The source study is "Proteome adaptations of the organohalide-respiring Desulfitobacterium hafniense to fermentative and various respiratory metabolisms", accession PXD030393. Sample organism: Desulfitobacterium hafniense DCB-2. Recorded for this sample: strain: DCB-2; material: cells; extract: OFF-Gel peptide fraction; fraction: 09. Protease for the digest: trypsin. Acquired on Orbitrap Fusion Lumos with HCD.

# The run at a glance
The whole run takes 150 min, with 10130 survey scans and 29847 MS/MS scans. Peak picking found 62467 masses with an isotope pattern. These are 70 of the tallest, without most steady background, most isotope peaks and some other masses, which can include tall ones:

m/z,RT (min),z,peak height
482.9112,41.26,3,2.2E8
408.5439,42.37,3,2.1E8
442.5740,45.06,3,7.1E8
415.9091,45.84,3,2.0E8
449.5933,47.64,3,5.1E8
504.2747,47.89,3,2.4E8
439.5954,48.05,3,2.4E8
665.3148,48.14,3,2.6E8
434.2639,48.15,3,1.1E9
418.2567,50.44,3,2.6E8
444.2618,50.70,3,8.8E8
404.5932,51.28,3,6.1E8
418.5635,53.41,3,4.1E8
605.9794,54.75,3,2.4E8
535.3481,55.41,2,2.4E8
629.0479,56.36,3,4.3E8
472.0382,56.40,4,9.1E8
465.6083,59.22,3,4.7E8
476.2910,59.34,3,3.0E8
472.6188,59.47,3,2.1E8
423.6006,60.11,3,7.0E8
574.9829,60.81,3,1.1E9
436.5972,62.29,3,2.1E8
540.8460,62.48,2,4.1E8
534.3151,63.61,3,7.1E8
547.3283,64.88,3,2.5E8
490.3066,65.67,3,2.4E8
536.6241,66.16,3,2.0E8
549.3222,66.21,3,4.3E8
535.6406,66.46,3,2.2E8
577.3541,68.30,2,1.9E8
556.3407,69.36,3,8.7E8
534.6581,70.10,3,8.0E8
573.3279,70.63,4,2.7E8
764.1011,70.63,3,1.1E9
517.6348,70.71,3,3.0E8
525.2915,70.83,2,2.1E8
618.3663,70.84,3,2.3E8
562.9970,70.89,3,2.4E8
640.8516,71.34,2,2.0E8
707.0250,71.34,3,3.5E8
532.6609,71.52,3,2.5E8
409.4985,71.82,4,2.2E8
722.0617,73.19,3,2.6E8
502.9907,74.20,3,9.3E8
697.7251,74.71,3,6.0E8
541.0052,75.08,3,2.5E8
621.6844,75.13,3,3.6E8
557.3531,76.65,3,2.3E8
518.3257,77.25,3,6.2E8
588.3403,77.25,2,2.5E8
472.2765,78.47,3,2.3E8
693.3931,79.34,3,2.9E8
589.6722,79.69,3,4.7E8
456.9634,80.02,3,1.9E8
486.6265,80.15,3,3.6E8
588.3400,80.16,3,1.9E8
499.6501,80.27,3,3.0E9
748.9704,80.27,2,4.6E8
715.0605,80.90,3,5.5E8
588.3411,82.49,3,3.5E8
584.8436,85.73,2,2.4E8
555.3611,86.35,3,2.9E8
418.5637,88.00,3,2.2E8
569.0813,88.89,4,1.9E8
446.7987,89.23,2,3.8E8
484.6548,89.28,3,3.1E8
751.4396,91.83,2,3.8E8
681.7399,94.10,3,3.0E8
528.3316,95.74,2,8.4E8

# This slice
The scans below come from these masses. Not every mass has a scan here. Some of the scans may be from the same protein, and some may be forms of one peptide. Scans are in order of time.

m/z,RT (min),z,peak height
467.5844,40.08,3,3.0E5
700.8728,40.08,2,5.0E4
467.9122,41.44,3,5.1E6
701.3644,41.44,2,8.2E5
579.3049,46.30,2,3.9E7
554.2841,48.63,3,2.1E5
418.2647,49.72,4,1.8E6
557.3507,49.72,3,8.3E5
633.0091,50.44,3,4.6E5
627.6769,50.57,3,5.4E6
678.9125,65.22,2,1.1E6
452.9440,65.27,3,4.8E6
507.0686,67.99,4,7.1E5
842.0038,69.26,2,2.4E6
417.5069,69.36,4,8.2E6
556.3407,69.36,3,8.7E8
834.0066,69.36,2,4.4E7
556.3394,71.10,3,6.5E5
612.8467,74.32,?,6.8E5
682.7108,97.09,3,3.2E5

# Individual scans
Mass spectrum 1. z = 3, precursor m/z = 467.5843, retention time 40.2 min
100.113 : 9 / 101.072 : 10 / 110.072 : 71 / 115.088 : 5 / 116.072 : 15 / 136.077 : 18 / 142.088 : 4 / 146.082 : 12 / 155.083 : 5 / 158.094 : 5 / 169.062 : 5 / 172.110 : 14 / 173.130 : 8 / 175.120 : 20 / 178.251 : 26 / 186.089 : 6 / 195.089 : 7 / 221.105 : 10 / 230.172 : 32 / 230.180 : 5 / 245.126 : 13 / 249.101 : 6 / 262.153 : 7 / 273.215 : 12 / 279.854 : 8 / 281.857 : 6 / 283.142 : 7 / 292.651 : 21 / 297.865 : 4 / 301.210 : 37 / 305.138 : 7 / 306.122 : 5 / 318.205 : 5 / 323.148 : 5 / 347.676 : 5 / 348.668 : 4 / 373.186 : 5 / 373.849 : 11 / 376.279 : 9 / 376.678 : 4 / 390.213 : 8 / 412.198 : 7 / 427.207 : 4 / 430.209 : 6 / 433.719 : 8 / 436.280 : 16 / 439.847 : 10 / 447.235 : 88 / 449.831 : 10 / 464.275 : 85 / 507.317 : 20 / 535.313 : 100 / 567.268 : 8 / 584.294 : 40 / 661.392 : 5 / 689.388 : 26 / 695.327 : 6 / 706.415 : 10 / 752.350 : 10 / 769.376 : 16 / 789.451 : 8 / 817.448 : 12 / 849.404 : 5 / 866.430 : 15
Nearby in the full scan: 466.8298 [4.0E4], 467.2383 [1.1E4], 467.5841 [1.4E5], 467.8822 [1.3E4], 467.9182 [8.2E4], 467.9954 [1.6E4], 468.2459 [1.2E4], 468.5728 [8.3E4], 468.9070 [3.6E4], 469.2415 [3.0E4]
Hits:
* (tmt)-AYAPGQHGQSR (99%)
From: Small ribosomal subunit protein uS4 (rpsD, B8G1Z3)
Labelled peaks: 175.120 (y1), 262.153 (y2), 390.213 (y3), 447.235 (y4), 584.294 (y5), 292.651 (y5++), 769.376 (y7), 866.430 (y8), 433.719 (y8++), 301.210 (b1), 464.275 (b2), 535.313 (b3), 689.388 (b5), 817.448 (b6), 158.094 (y1-NH3), 245.126 (y2-NH3), 373.186 (y3-NH3), 430.209 (y4-NH3), 567.268 (y5-NH3), 695.327 (y6-NH3), 347.676 (y6-H2O++), 752.350 (y7-NH3), 376.678 (y7-NH3++), 849.404 (y8-NH3), 273.215 (a1), 436.280 (a2), 507.317 (a3), 661.392 (a5), 789.451 (a6), 155.083 (internal PG), 186.089 (internal GQ), 195.089 (internal HG), 283.142 (internal PGQ), 323.148 (internal GQH), 101.072 (imm(Q)), 110.072 (imm(H)), 136.077 (imm(Y)), 230.172 (whole tag)

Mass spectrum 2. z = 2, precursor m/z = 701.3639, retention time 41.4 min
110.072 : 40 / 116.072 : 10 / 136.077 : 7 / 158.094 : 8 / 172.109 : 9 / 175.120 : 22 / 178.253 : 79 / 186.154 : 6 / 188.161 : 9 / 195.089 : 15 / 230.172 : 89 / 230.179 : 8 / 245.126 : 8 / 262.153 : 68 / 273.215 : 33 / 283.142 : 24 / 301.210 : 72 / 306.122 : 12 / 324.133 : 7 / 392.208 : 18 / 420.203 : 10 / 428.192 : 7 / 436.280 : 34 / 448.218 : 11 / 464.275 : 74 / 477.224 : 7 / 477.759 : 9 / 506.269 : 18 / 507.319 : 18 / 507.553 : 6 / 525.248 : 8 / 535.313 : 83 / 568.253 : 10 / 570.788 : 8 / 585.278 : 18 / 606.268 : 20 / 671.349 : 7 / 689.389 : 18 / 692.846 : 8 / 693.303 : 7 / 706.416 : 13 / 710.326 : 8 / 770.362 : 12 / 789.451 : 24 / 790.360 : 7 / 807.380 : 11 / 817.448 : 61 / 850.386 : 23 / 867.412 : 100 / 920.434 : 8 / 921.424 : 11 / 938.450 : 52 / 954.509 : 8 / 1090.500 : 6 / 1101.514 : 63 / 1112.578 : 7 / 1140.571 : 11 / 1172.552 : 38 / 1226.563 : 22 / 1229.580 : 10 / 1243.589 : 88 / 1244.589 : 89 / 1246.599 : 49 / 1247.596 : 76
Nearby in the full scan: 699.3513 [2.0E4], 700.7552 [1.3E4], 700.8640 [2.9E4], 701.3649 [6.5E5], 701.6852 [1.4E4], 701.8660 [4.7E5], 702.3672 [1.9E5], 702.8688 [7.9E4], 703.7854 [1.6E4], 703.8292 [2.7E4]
Relative to scan 1, this peptide measures about 0.98 Da heavier. Shared peaks include that scan's b1, b2, b3, b5, b6, y1 and y2. Shifted by that mass: that scan's y4 to 448.218, y5 to 585.278, y7 to 770.362, y8 to 867.412.
Hits:
* (tmt)-AYAPGQHGQ(deam)SR (99%)
From: Small ribosomal subunit protein uS4 (rpsD, B8G1Z3)
Labelled peaks: 175.120 (y1), 262.153 (y2), 448.218 (y4), 585.278 (y5), 770.362 (y7), 867.412 (y8), 938.450 (y9), 1101.514 (y10), 301.210 (b1), 464.275 (b2), 535.313 (b3), 689.389 (b5), 817.448 (b6), 954.509 (b7), 477.759 (b7++), 506.269 (b8++), 1140.571 (b9), 570.788 (b9++), 158.094 (y1-NH3), 245.126 (y2-NH3), 568.253 (y5-NH3), 850.386 (y8-NH3), 920.434 (y9-H2O), 921.424 (y9-NH3), 273.215 (a1), 436.280 (a2), 507.319 (a3), 789.451 (a6), 1112.578 (a9), 692.846 (precursor-NH3++), 195.089 (internal HG), 283.142 (internal PGQ), 324.133 (internal HGQ(deam)), 420.203 (internal PGQH), 477.224 (internal PGQHG), 606.268 (internal PGQHGQ(deam)), 110.072 (imm(H)), 136.077 (imm(Y)), 230.172 (whole tag)

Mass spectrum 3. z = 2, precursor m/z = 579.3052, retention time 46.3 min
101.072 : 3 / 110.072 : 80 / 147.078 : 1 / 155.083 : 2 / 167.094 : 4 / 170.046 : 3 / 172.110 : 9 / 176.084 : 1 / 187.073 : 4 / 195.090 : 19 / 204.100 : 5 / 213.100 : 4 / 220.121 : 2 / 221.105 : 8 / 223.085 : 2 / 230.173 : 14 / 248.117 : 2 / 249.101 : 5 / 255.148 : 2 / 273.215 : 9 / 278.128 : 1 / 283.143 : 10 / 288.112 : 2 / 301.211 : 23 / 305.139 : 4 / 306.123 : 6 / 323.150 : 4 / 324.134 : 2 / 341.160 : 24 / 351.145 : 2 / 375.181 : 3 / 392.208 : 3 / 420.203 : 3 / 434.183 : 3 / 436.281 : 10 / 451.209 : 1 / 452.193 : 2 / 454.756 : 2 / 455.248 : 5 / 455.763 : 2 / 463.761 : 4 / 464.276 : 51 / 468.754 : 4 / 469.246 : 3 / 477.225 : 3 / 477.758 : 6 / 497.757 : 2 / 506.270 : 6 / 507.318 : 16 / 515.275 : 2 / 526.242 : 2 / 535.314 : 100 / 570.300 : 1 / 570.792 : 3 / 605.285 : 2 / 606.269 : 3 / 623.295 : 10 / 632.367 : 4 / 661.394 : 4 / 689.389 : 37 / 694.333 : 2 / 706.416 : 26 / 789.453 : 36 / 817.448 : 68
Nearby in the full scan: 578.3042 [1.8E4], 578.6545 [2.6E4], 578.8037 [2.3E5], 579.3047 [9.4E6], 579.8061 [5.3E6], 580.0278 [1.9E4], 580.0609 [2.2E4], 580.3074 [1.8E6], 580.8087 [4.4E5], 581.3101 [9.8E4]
Against scan 1, this peptide measures about 243.14 Da lighter. The peaks in common include scan 1's b1, b2, b3, b5 and b6. Moved by the same mass: that scan's y3 to 147.078 (y1 here), y4 to 204.100 (y2 here), y5 to 341.160 (y3 here), y7 to 526.242 (y5 here), y8 to 623.295 (y6 here).
Hits:
* (tmt)-AYAPGQHGQ (99%)
From: Small ribosomal subunit protein uS4 (rpsD, B8G1Z3)
Labelled peaks: 147.078 (y1), 204.100 (y2), 341.160 (y3), 526.242 (y5), 623.295 (y6), 694.333 (y7), 301.211 (b1), 464.276 (b2), 535.314 (b3), 632.367 (b4), 689.389 (b5), 817.448 (b6), 477.758 (b7++), 506.270 (b8++), 187.073 (y2-NH3), 323.150 (y3-H2O), 324.134 (y3-NH3), 451.209 (y4-H2O), 452.193 (y4-NH3), 606.269 (y6-NH3), 468.754 (b7-H2O++), 469.246 (b7-NH3++), 497.757 (b8-NH3++), 273.215 (a1), 436.281 (a2), 507.318 (a3), 661.394 (a5), 789.453 (a6), 570.300 (precursor-H2O++), 570.792 (precursor-NH3++), 155.083 (internal PG), 167.094 (internal HG-CO), 195.090 (internal HG), 283.143 (internal PGQ), 420.203 (internal PGQH), 477.225 (internal PGQHG), 101.072 (imm(Q)), 110.072 (imm(H)), 230.173 (whole tag)

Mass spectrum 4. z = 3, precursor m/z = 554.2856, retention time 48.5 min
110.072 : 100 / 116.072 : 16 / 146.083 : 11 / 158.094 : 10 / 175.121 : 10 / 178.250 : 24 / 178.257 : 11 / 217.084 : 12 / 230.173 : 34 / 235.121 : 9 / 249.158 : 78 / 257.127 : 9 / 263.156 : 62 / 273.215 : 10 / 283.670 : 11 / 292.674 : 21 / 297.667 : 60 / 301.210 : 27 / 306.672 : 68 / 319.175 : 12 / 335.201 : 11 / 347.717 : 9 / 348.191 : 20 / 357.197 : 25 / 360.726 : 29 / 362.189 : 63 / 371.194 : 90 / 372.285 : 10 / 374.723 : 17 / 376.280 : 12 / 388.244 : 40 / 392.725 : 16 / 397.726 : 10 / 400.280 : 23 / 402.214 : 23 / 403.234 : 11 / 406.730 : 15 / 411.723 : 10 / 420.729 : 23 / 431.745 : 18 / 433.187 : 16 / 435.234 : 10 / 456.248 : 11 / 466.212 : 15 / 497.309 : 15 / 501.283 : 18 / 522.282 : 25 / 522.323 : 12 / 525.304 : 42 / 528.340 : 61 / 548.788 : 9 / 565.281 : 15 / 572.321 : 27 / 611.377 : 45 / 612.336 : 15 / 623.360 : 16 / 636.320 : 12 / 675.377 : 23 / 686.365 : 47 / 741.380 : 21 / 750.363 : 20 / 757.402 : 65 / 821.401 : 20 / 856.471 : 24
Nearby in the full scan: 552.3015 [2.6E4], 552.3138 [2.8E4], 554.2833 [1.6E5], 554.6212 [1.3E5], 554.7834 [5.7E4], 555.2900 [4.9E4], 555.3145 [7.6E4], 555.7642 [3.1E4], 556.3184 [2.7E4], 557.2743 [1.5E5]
Hits:
* (tmt)-ASHSEVANAVM(ox)SGR (99%)
From: Phosphonate ABC transporter, periplasmic phosphonate-binding protein (Dhaf_1203, B8G146)
Labelled peaks: 175.121 (y1), 319.175 (y3), 466.212 (y4), 565.281 (y5), 636.320 (y6), 750.363 (y7), 821.401 (y8), 301.210 (b1), 388.244 (b2), 525.304 (b3), 263.156 (b3++), 612.336 (b4), 306.672 (b4++), 741.380 (b5), 371.194 (b5++), 420.729 (b6++), 456.248 (b7++), 548.788 (b9++), 158.094 (y1-NH3), 402.214 (y4-CH4SO), 501.283 (y5-CH4SO), 572.321 (y6-CH4SO), 686.365 (y7-CH4SO), 757.402 (y8-CH4SO), 856.471 (y9-CH4SO), 297.667 (b4-H2O++), 362.189 (b5-H2O++), 411.723 (b6-H2O++), 273.215 (a1), 497.309 (a3), 217.084 (internal SE), 257.127 (internal ANA), 110.072 (imm(H)), 230.173 (whole tag)

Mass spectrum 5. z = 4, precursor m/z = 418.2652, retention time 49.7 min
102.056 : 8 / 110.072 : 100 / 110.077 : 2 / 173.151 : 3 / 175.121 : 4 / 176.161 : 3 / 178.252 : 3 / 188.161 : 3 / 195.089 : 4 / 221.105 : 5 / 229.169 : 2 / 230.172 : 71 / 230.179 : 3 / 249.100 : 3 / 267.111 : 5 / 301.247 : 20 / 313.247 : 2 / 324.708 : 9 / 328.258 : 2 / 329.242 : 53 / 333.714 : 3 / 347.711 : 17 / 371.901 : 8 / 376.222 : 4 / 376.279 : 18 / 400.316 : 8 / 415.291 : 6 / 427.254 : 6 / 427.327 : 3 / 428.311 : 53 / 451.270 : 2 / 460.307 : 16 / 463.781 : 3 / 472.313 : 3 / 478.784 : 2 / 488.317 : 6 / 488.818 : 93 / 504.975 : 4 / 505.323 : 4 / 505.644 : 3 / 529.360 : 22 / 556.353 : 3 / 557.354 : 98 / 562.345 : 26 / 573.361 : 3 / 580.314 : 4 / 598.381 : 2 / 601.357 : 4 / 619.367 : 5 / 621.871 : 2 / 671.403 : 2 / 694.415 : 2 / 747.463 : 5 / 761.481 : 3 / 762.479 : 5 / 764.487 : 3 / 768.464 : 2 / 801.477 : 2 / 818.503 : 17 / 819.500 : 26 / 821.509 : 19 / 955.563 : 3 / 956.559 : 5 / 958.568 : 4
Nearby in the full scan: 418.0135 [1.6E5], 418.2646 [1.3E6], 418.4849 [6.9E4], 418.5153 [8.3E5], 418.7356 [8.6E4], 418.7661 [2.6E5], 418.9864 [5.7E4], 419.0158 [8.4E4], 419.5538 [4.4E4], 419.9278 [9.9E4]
Hits:
* (tmt)-VVEHGK(tmt)GEK(tmt) (99%)
From: Large ribosomal subunit protein bL21 (rplU, B8FUS3)
Labelled peaks: 376.279 (y1), 505.323 (y2), 562.345 (y3), 460.307 (y4++), 488.818 (y5++), 371.901 (y6+++), 621.871 (y7++), 671.403 (y8++), 329.242 (b1), 428.311 (b2), 557.354 (b3), 694.415 (b4), 347.711 (b4++), 376.222 (b5++), 301.247 (a1), 400.316 (a2), 529.360 (a3), 195.089 (internal HG), 249.100 (internal EH-H2O), 267.111 (internal EH), 415.291 (internal GK(tmt)), 472.313 (internal GK(tmt)G), 601.357 (internal GK(tmt)GE), 102.056 (imm(E)), 110.072 (imm(H)), 230.172 (whole tag)

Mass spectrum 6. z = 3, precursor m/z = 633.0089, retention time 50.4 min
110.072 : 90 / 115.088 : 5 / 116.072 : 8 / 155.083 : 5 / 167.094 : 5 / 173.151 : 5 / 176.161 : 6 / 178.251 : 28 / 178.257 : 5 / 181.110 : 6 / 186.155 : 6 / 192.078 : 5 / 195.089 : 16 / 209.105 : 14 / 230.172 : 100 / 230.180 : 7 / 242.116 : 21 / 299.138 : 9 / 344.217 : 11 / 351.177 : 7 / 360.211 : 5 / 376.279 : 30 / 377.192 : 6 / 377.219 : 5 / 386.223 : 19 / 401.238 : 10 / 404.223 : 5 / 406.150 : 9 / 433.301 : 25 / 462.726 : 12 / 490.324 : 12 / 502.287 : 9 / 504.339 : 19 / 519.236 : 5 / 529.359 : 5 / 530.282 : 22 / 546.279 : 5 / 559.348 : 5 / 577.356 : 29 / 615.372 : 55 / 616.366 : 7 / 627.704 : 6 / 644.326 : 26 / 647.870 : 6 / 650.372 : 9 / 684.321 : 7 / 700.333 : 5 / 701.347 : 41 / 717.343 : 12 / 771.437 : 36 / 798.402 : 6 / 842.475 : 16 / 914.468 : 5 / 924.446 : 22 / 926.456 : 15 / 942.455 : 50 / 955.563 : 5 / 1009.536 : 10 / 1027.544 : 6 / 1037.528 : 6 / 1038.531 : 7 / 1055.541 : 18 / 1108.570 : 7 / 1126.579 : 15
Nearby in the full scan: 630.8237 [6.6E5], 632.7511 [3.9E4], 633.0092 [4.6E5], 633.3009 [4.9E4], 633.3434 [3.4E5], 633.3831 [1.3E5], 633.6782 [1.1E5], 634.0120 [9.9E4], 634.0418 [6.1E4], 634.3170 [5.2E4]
Hits:
* (tmt)-NGENGP(ox)QLAHGSNK(tmt) (65%)
From: Nitrate reductase gamma subunit (Dhaf_0256, B8G0Q5), if the peptide is right
Labelled peaks: 376.279 (y1), 490.324 (y2), 577.356 (y3), 771.437 (y5), 386.223 (y5++), 842.475 (y6), 955.563 (y7), 344.217 (b1), 401.238 (b2), 530.282 (b3), 644.326 (b4), 701.347 (b5), 942.455 (b7), 1055.541 (b8), 1126.579 (b9), 559.348 (y3-H2O), 616.366 (y4-H2O), 377.219 (y5-H2O++), 684.321 (b5-NH3), 924.446 (b7-H2O), 1037.528 (b8-H2O), 1108.570 (b9-H2O), 502.287 (a3), 1027.544 (a8), 167.094 (internal HG-CO), 181.110 (internal AH-CO), 195.089 (internal HG), 209.105 (internal AH), 242.116 (internal P(ox)Q), 299.138 (internal GP(ox)Q), 110.072 (imm(H)), 230.172 (whole tag), 1038.531 (b8-H2O 13C)

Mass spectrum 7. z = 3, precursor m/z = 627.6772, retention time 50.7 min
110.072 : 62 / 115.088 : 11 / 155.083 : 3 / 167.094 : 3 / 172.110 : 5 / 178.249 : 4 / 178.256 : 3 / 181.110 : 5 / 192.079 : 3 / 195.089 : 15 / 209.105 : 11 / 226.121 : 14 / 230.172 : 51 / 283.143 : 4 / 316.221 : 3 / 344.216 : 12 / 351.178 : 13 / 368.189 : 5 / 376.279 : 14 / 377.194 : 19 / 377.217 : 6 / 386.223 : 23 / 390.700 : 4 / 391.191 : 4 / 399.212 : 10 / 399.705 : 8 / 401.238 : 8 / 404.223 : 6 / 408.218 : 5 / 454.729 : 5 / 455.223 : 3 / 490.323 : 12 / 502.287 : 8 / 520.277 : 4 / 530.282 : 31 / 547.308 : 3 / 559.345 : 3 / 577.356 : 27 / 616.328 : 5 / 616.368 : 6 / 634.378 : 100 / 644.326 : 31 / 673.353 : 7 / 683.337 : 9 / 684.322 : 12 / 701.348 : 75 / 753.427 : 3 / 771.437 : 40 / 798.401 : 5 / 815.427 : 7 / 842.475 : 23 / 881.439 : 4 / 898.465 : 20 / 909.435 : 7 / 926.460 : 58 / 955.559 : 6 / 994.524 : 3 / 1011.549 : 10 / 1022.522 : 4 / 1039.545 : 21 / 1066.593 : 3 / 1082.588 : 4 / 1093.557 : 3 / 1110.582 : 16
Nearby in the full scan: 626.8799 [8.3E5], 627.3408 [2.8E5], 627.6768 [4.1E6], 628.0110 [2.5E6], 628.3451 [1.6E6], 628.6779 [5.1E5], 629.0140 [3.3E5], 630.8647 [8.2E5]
Hits:
* (tmt)-NGENGPQLAHGSNK(tmt) (99%)
From: Nitrate reductase gamma subunit (Dhaf_0256, B8G0Q5)
Labelled peaks: 376.279 (y1), 490.323 (y2), 577.356 (y3), 634.378 (y4), 771.437 (y5), 386.223 (y5++), 842.475 (y6), 955.559 (y7), 344.216 (b1), 401.238 (b2), 530.282 (b3), 644.326 (b4), 701.348 (b5), 798.401 (b6), 926.460 (b7), 1039.545 (b8), 1110.582 (b9), 559.345 (y3-H2O), 616.368 (y4-H2O), 753.427 (y5-H2O), 377.217 (y5-H2O++), 1066.593 (y8-NH3), 683.337 (b5-H2O), 684.322 (b5-NH3), 909.435 (b7-NH3), 1022.522 (b8-NH3), 1093.557 (b9-NH3), 316.221 (a1), 502.287 (a3), 616.328 (a4), 673.353 (a5), 898.465 (a7), 1011.549 (a8), 1082.588 (a9), 155.083 (internal GP), 167.094 (internal HG-CO), 181.110 (internal AH-CO), 195.089 (internal HG), 209.105 (internal AH), 226.121 (internal PQ), 283.143 (internal GPQ), 547.308 (internal PQLAH), 110.072 (imm(H)), 230.172 (whole tag)

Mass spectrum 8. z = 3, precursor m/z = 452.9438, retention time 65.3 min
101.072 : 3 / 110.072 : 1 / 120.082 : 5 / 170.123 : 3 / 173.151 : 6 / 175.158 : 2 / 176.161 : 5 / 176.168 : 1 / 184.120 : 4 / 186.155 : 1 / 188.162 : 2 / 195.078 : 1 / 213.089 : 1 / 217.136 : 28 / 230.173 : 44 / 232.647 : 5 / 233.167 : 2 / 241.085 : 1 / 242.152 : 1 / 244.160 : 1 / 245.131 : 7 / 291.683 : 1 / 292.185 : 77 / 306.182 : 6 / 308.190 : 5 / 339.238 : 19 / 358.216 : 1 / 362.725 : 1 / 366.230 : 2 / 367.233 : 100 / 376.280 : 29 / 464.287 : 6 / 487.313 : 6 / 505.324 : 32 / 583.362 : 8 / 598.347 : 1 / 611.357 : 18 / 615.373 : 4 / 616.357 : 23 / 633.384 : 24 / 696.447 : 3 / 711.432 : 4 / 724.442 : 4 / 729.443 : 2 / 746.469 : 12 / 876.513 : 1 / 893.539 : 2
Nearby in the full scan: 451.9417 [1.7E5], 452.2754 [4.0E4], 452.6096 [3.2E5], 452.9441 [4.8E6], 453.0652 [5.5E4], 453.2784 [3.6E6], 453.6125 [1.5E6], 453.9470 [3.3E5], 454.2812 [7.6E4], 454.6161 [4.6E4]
Hits:
* (tmt)-HPFLQEK(tmt) (99%)
From: CRISPR-associated endonuclease Cas1 (cas1, B8FSL1)
Labelled peaks: 376.280 (y1), 505.324 (y2), 633.384 (y3), 746.469 (y4), 893.539 (y5), 367.233 (b1), 184.120 (b1++), 464.287 (b2), 232.647 (b2++), 611.357 (b3), 306.182 (b3++), 724.442 (b4), 362.725 (b4++), 487.313 (y2-H2O), 244.160 (y2-H2O++), 615.373 (y3-H2O), 616.357 (y3-NH3), 308.190 (y3-H2O++), 729.443 (y4-NH3), 876.513 (y5-NH3), 339.238 (a1), 583.362 (a3), 696.447 (a4), 217.136 (internal PF-CO), 242.152 (internal LQ), 245.131 (internal PF), 358.216 (internal PFL), 101.072 (imm(Q)), 110.072 (imm(H)), 120.082 (imm(F)), 230.173 (whole tag)

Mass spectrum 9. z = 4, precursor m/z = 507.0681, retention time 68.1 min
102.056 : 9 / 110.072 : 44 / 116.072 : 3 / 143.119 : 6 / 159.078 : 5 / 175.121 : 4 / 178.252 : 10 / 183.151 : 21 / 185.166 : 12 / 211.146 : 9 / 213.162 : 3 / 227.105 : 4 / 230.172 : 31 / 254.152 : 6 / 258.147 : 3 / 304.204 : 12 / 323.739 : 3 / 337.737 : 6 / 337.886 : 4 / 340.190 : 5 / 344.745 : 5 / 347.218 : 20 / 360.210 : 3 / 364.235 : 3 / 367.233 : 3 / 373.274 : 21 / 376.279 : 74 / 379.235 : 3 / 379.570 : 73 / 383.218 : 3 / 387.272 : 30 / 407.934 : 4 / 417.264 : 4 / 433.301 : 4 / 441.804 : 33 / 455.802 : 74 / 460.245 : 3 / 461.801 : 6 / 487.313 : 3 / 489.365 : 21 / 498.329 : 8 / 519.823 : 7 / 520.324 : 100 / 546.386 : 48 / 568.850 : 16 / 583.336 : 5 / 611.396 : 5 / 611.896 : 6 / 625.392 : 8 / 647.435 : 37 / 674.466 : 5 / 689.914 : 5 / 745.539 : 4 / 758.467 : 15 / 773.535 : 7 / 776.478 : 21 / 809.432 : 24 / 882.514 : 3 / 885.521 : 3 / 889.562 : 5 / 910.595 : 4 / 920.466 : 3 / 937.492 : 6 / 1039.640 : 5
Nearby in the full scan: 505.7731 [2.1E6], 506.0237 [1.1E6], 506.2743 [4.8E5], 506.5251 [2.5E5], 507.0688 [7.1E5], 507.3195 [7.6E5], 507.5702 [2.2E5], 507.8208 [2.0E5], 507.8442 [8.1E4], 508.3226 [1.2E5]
Hits:
* (tmt)-K(tmt)SVHEPLQ(deam)TGLK(tmt) (99%)
From: ATP synthase subunit alpha (atpA, B8FZ36)
Labelled peaks: 376.279 (y1), 489.365 (y2), 546.386 (y3), 647.435 (y4), 776.478 (y5), 889.562 (y6), 674.466 (b2), 337.737 (b2++), 773.535 (b3), 387.272 (b3++), 910.595 (b4), 455.802 (b4++), 304.204 (b4+++), 1039.640 (b5), 520.324 (b5++), 347.218 (b5+++), 568.850 (b6++), 379.570 (b6+++), 625.392 (b7++), 417.264 (b7+++), 689.914 (b8++), 758.467 (y5-H2O), 745.539 (a3), 159.078 (internal TG), 183.151 (internal PL-CO), 211.146 (internal PL), 227.105 (internal EP), 340.190 (internal EPL), 102.056 (imm(E)), 110.072 (imm(H)), 230.172 (whole tag)

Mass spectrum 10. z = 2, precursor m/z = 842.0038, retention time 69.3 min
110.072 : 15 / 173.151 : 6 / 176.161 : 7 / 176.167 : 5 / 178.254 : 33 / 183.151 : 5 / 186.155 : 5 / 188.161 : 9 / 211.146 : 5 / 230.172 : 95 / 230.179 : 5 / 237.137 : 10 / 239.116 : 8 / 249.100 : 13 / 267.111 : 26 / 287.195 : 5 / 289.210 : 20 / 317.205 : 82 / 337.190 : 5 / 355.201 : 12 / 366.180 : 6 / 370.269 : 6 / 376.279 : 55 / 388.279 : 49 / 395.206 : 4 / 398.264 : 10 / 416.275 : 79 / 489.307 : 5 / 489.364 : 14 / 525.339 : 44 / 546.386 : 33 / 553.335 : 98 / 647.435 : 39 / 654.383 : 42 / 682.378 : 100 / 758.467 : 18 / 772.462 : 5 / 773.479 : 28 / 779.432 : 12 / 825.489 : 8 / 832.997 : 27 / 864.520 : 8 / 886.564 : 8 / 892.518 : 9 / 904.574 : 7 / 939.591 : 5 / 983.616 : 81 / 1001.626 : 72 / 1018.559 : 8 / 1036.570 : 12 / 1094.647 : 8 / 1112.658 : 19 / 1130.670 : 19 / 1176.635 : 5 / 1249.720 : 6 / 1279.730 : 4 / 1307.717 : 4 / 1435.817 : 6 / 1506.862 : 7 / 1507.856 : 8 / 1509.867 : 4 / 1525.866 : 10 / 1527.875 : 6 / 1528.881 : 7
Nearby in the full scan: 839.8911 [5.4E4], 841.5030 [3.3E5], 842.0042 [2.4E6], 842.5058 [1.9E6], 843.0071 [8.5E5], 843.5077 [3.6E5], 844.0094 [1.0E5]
Hits: unknown

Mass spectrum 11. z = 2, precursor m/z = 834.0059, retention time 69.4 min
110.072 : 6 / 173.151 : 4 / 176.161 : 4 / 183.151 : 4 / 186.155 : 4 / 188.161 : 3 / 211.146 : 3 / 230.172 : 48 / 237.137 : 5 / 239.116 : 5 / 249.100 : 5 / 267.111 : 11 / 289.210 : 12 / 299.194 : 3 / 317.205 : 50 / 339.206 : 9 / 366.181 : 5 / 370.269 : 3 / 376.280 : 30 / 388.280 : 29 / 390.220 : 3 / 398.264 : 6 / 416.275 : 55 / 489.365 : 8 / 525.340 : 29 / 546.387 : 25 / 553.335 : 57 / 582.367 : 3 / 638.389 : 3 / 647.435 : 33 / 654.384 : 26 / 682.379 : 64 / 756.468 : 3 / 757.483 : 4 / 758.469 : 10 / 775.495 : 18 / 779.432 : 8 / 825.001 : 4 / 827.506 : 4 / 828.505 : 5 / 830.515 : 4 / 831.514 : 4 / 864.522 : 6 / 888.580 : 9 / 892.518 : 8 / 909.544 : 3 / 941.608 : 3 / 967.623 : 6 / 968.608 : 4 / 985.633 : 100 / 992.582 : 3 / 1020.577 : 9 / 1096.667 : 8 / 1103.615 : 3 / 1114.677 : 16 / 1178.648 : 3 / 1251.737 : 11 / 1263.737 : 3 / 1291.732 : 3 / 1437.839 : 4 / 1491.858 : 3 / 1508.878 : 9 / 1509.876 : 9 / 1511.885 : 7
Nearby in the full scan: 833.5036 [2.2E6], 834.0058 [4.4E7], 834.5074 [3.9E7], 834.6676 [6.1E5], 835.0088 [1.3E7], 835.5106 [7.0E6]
Relative to scan 9, the neutral mass is about 358.25 Da lighter. The peaks in common include scan 9's y1, y2, y3 and y4.
Hits:
* (tmt)-SVHEPLQTGLK(tmt) (99%)
From: ATP synthase subunit alpha (atpA, B8FZ36)
Labelled peaks: 376.280 (y1), 489.365 (y2), 546.387 (y3), 647.435 (y4), 775.495 (y5), 888.580 (y6), 985.633 (y7), 1114.677 (y8), 1251.737 (y9), 317.205 (b1), 416.275 (b2), 553.335 (b3), 682.379 (b4), 779.432 (b5), 390.220 (b5++), 892.518 (b6), 1020.577 (b7), 1178.648 (b9), 1291.732 (b10), 757.483 (y5-H2O), 758.469 (y5-NH3), 967.623 (y7-H2O), 968.608 (y7-NH3), 1096.667 (y8-H2O), 398.264 (b2-H2O), 1103.615 (b8-H2O), 289.210 (a1), 388.280 (a2), 525.340 (a3), 654.384 (a4), 864.522 (a6), 992.582 (a7), 1263.737 (a10), 825.001 (precursor-H2O++), 183.151 (internal PL-CO), 211.146 (internal PL), 237.137 (internal VH), 239.116 (internal HE-CO), 249.100 (internal HE-H2O), 267.111 (internal HE), 339.206 (internal PLQ), 366.181 (internal VHE), 110.072 (imm(H)), 230.172 (whole tag)

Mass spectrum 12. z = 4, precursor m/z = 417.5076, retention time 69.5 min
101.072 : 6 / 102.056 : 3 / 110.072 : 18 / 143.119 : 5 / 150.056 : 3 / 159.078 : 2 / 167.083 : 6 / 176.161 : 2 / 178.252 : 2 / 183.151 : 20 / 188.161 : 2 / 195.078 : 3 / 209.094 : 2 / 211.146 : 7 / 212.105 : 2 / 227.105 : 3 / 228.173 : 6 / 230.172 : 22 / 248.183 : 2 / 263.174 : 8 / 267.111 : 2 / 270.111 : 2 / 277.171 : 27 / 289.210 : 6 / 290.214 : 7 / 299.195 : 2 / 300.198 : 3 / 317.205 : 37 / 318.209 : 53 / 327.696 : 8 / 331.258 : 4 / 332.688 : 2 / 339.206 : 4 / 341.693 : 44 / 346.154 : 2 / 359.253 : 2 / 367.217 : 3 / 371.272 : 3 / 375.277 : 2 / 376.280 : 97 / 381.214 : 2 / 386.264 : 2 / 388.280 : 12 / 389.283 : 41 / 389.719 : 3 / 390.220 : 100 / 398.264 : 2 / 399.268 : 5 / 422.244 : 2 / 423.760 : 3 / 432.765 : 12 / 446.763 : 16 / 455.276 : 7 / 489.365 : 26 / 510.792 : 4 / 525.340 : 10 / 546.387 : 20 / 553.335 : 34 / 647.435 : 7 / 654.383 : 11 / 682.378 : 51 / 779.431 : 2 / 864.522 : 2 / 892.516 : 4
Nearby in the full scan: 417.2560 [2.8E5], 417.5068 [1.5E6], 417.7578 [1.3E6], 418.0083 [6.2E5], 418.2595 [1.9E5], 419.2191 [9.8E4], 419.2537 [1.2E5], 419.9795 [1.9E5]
Same neutral mass as scan 11, at another charge and at about the same time. Recurring here: that scan's b4, b5, b5++, b6, y1, y2, y3 and y4.
Hits:
* (tmt)-SVHEPLQTGLK(tmt) (99%)
From: ATP synthase subunit alpha (atpA, B8FZ36)
Labelled peaks: 376.280 (y1), 489.365 (y2), 546.387 (y3), 647.435 (y4), 317.205 (b1), 553.335 (b3), 277.171 (b3++), 682.378 (b4), 341.693 (b4++), 779.431 (b5), 390.220 (b5++), 892.516 (b6), 446.763 (b6++), 510.792 (b7++), 359.253 (y1-NH3), 398.264 (b2-H2O), 332.688 (b4-H2O++), 381.214 (b5-H2O++), 289.210 (a1), 388.280 (a2), 525.340 (a3), 654.383 (a4), 864.522 (a6), 159.078 (internal TG), 183.151 (internal PL-CO), 209.094 (internal EP-H2O), 211.146 (internal PL), 227.105 (internal EP), 267.111 (internal HE), 339.206 (internal PLQ), 101.072 (imm(Q)), 102.056 (imm(E)), 110.072 (imm(H)), 230.172 (whole tag)

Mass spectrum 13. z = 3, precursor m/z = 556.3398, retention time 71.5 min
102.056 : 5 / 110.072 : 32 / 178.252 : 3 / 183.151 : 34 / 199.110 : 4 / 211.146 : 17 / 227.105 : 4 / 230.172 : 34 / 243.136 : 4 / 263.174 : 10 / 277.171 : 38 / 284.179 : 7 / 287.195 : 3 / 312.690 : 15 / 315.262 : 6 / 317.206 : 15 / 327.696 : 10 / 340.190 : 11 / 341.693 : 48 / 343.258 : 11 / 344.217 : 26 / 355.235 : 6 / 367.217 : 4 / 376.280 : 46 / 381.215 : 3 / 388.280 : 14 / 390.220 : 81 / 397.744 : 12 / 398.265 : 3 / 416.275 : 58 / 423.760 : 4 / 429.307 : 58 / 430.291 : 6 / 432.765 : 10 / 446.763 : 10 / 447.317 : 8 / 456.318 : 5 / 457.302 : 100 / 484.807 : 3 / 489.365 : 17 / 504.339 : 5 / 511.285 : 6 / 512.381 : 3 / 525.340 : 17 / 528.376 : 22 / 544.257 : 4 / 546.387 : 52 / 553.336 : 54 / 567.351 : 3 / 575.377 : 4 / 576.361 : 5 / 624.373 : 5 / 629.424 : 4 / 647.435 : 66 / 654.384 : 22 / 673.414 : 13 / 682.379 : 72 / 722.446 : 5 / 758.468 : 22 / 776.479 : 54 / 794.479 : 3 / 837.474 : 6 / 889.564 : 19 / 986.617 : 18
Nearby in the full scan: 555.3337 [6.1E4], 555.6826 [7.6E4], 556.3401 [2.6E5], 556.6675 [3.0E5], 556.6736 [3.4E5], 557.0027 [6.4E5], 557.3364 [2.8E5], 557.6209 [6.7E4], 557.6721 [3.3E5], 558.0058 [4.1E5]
Same neutral mass as scan 11, at another charge, but 2 min later. Shared peaks include scan 11's b2, b3, b4, b5++, y1, y2, y3 and y4.
Hits:
* (tmt)-SVHEPLQTGLK(tmt) (99%)
From: ATP synthase subunit alpha (atpA, B8FZ36)
Labelled peaks: 376.280 (y1), 489.365 (y2), 546.387 (y3), 647.435 (y4), 317.206 (b1), 416.275 (b2), 553.336 (b3), 277.171 (b3++), 682.379 (b4), 341.693 (b4++), 390.220 (b5++), 446.763 (b6++), 528.376 (y3-H2O), 629.424 (y4-H2O), 758.468 (y5-NH3), 484.807 (y7-NH3++), 398.265 (b2-H2O), 381.215 (b5-H2O++), 388.280 (a2), 525.340 (a3), 654.384 (a4), 183.151 (internal PL-CO), 199.110 (internal EP-CO), 211.146 (internal PL), 227.105 (internal EP), 340.190 (internal EPL), 102.056 (imm(E)), 110.072 (imm(H)), 230.172 (whole tag)

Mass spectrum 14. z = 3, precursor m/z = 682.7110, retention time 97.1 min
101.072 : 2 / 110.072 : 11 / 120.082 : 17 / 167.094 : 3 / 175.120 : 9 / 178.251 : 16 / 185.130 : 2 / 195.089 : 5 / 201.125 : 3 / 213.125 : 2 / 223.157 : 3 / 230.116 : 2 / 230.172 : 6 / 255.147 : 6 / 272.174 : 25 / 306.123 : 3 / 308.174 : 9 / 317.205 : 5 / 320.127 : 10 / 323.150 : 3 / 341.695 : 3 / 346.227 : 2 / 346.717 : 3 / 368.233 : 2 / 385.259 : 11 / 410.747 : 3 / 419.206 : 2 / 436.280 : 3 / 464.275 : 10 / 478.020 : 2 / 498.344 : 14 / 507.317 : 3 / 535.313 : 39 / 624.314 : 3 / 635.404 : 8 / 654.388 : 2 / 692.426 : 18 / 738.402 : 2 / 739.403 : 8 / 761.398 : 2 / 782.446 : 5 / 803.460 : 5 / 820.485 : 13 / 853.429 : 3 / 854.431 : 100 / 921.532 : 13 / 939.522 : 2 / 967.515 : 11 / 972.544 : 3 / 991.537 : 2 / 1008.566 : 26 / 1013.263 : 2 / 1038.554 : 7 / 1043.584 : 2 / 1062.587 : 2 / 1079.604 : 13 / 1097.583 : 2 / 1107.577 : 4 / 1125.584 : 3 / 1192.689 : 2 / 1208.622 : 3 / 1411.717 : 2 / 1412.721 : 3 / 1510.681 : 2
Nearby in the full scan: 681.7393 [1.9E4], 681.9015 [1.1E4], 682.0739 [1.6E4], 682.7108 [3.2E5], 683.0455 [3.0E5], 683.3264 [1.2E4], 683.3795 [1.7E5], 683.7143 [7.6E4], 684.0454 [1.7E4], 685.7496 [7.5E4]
Hits:
* (tmt)-SFAFGDLASTQGHLIPR (99%)
From: Phosphonate ABC transporter, periplasmic phosphonate-binding protein (Dhaf_1203, B8G146)
Labelled peaks: 175.120 (y1), 272.174 (y2), 385.259 (y3), 498.344 (y4), 635.404 (y5), 692.426 (y6), 346.717 (y6++), 820.485 (y7), 410.747 (y7++), 921.532 (y8), 1008.566 (y9), 1079.604 (y10), 1192.689 (y11), 317.205 (b1), 464.275 (b2), 535.313 (b3), 739.403 (b5), 854.431 (b6), 967.515 (b7), 1038.554 (b8), 1125.584 (b9), 1411.717 (b12), 255.147 (y2-NH3), 368.233 (y3-NH3), 803.460 (y7-NH3), 991.537 (y9-NH3), 1062.587 (y10-NH3), 1107.577 (b9-H2O), 1208.622 (b10-H2O), 436.280 (a2), 507.317 (a3), 939.522 (a7), 167.094 (internal GH-CO), 185.130 (internal LA), 195.089 (internal GH), 230.116 (internal TQ), 308.174 (internal GHL), 320.127 (internal FGD), 323.150 (internal QGH), 101.072 (imm(Q)), 110.072 (imm(H)), 120.082 (imm(F)), 230.172 (whole tag), 1412.721 (b12 13C)

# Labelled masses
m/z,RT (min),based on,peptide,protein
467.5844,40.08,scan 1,(tmt)-AYAPGQHGQSR,rpsD
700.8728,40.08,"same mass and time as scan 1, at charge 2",(tmt)-AYAPGQHGQSR,rpsD
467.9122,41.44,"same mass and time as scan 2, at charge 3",(tmt)-AYAPGQHGQ(deam)SR,rpsD
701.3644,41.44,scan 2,(tmt)-AYAPGQHGQ(deam)SR,rpsD
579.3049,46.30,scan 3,(tmt)-AYAPGQHGQ,rpsD
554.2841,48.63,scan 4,(tmt)-ASHSEVANAVM(ox)SGR,"Phosphonate ABC transporter, periplasmic phosphonate-binding protein (B8G146)"
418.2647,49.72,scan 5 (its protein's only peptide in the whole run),(tmt)-VVEHGK(tmt)GEK(tmt),rplU (rests on one peptide)
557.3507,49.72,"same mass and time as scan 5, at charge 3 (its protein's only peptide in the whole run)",(tmt)-VVEHGK(tmt)GEK(tmt),rplU (rests on one peptide)
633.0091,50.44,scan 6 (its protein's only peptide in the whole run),(tmt)-NGENGP(ox)QLAHGSNK(tmt) (uncertain),"Nitrate reductase gamma subunit (B8G0Q5), if the peptide is right (rests on one peptide)"
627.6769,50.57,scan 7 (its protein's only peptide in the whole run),(tmt)-NGENGPQLAHGSNK(tmt),Nitrate reductase gamma subunit (B8G0Q5) (rests on one peptide)
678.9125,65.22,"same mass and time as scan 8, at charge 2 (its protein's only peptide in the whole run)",(tmt)-HPFLQEK(tmt),cas1 (rests on one peptide)
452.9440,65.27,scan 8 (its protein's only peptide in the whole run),(tmt)-HPFLQEK(tmt),cas1 (rests on one peptide)
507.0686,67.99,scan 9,(tmt)-K(tmt)SVHEPLQ(deam)TGLK(tmt),atpA
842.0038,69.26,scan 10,unlabelled,-
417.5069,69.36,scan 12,(tmt)-SVHEPLQTGLK(tmt),atpA
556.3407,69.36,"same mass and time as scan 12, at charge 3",(tmt)-SVHEPLQTGLK(tmt),atpA
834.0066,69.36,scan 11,(tmt)-SVHEPLQTGLK(tmt),atpA
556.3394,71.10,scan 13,(tmt)-SVHEPLQTGLK(tmt),atpA
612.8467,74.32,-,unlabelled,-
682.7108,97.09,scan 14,(tmt)-SFAFGDLASTQGHLIPR,"Phosphonate ABC transporter, periplasmic phosphonate-binding protein (B8G146)"

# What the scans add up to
- Scans 1, 2 and 3: 2 peptides of Small ribosomal subunit protein uS4 (rpsD, B8G1Z3). These scans cover residues 37-47 of its 208 residues.
- Scans 4 and 14: 2 peptides of Phosphonate ABC transporter, periplasmic phosphonate-binding protein (Dhaf_1203, B8G146). These scans cover residues 174-190 and 210-223 of its 329 residues.
- Scans 9, 11, 12 and 13: 2 peptides of ATP synthase subunit alpha (atpA, B8FZ36). These scans cover residues 140-151 of its 502 residues.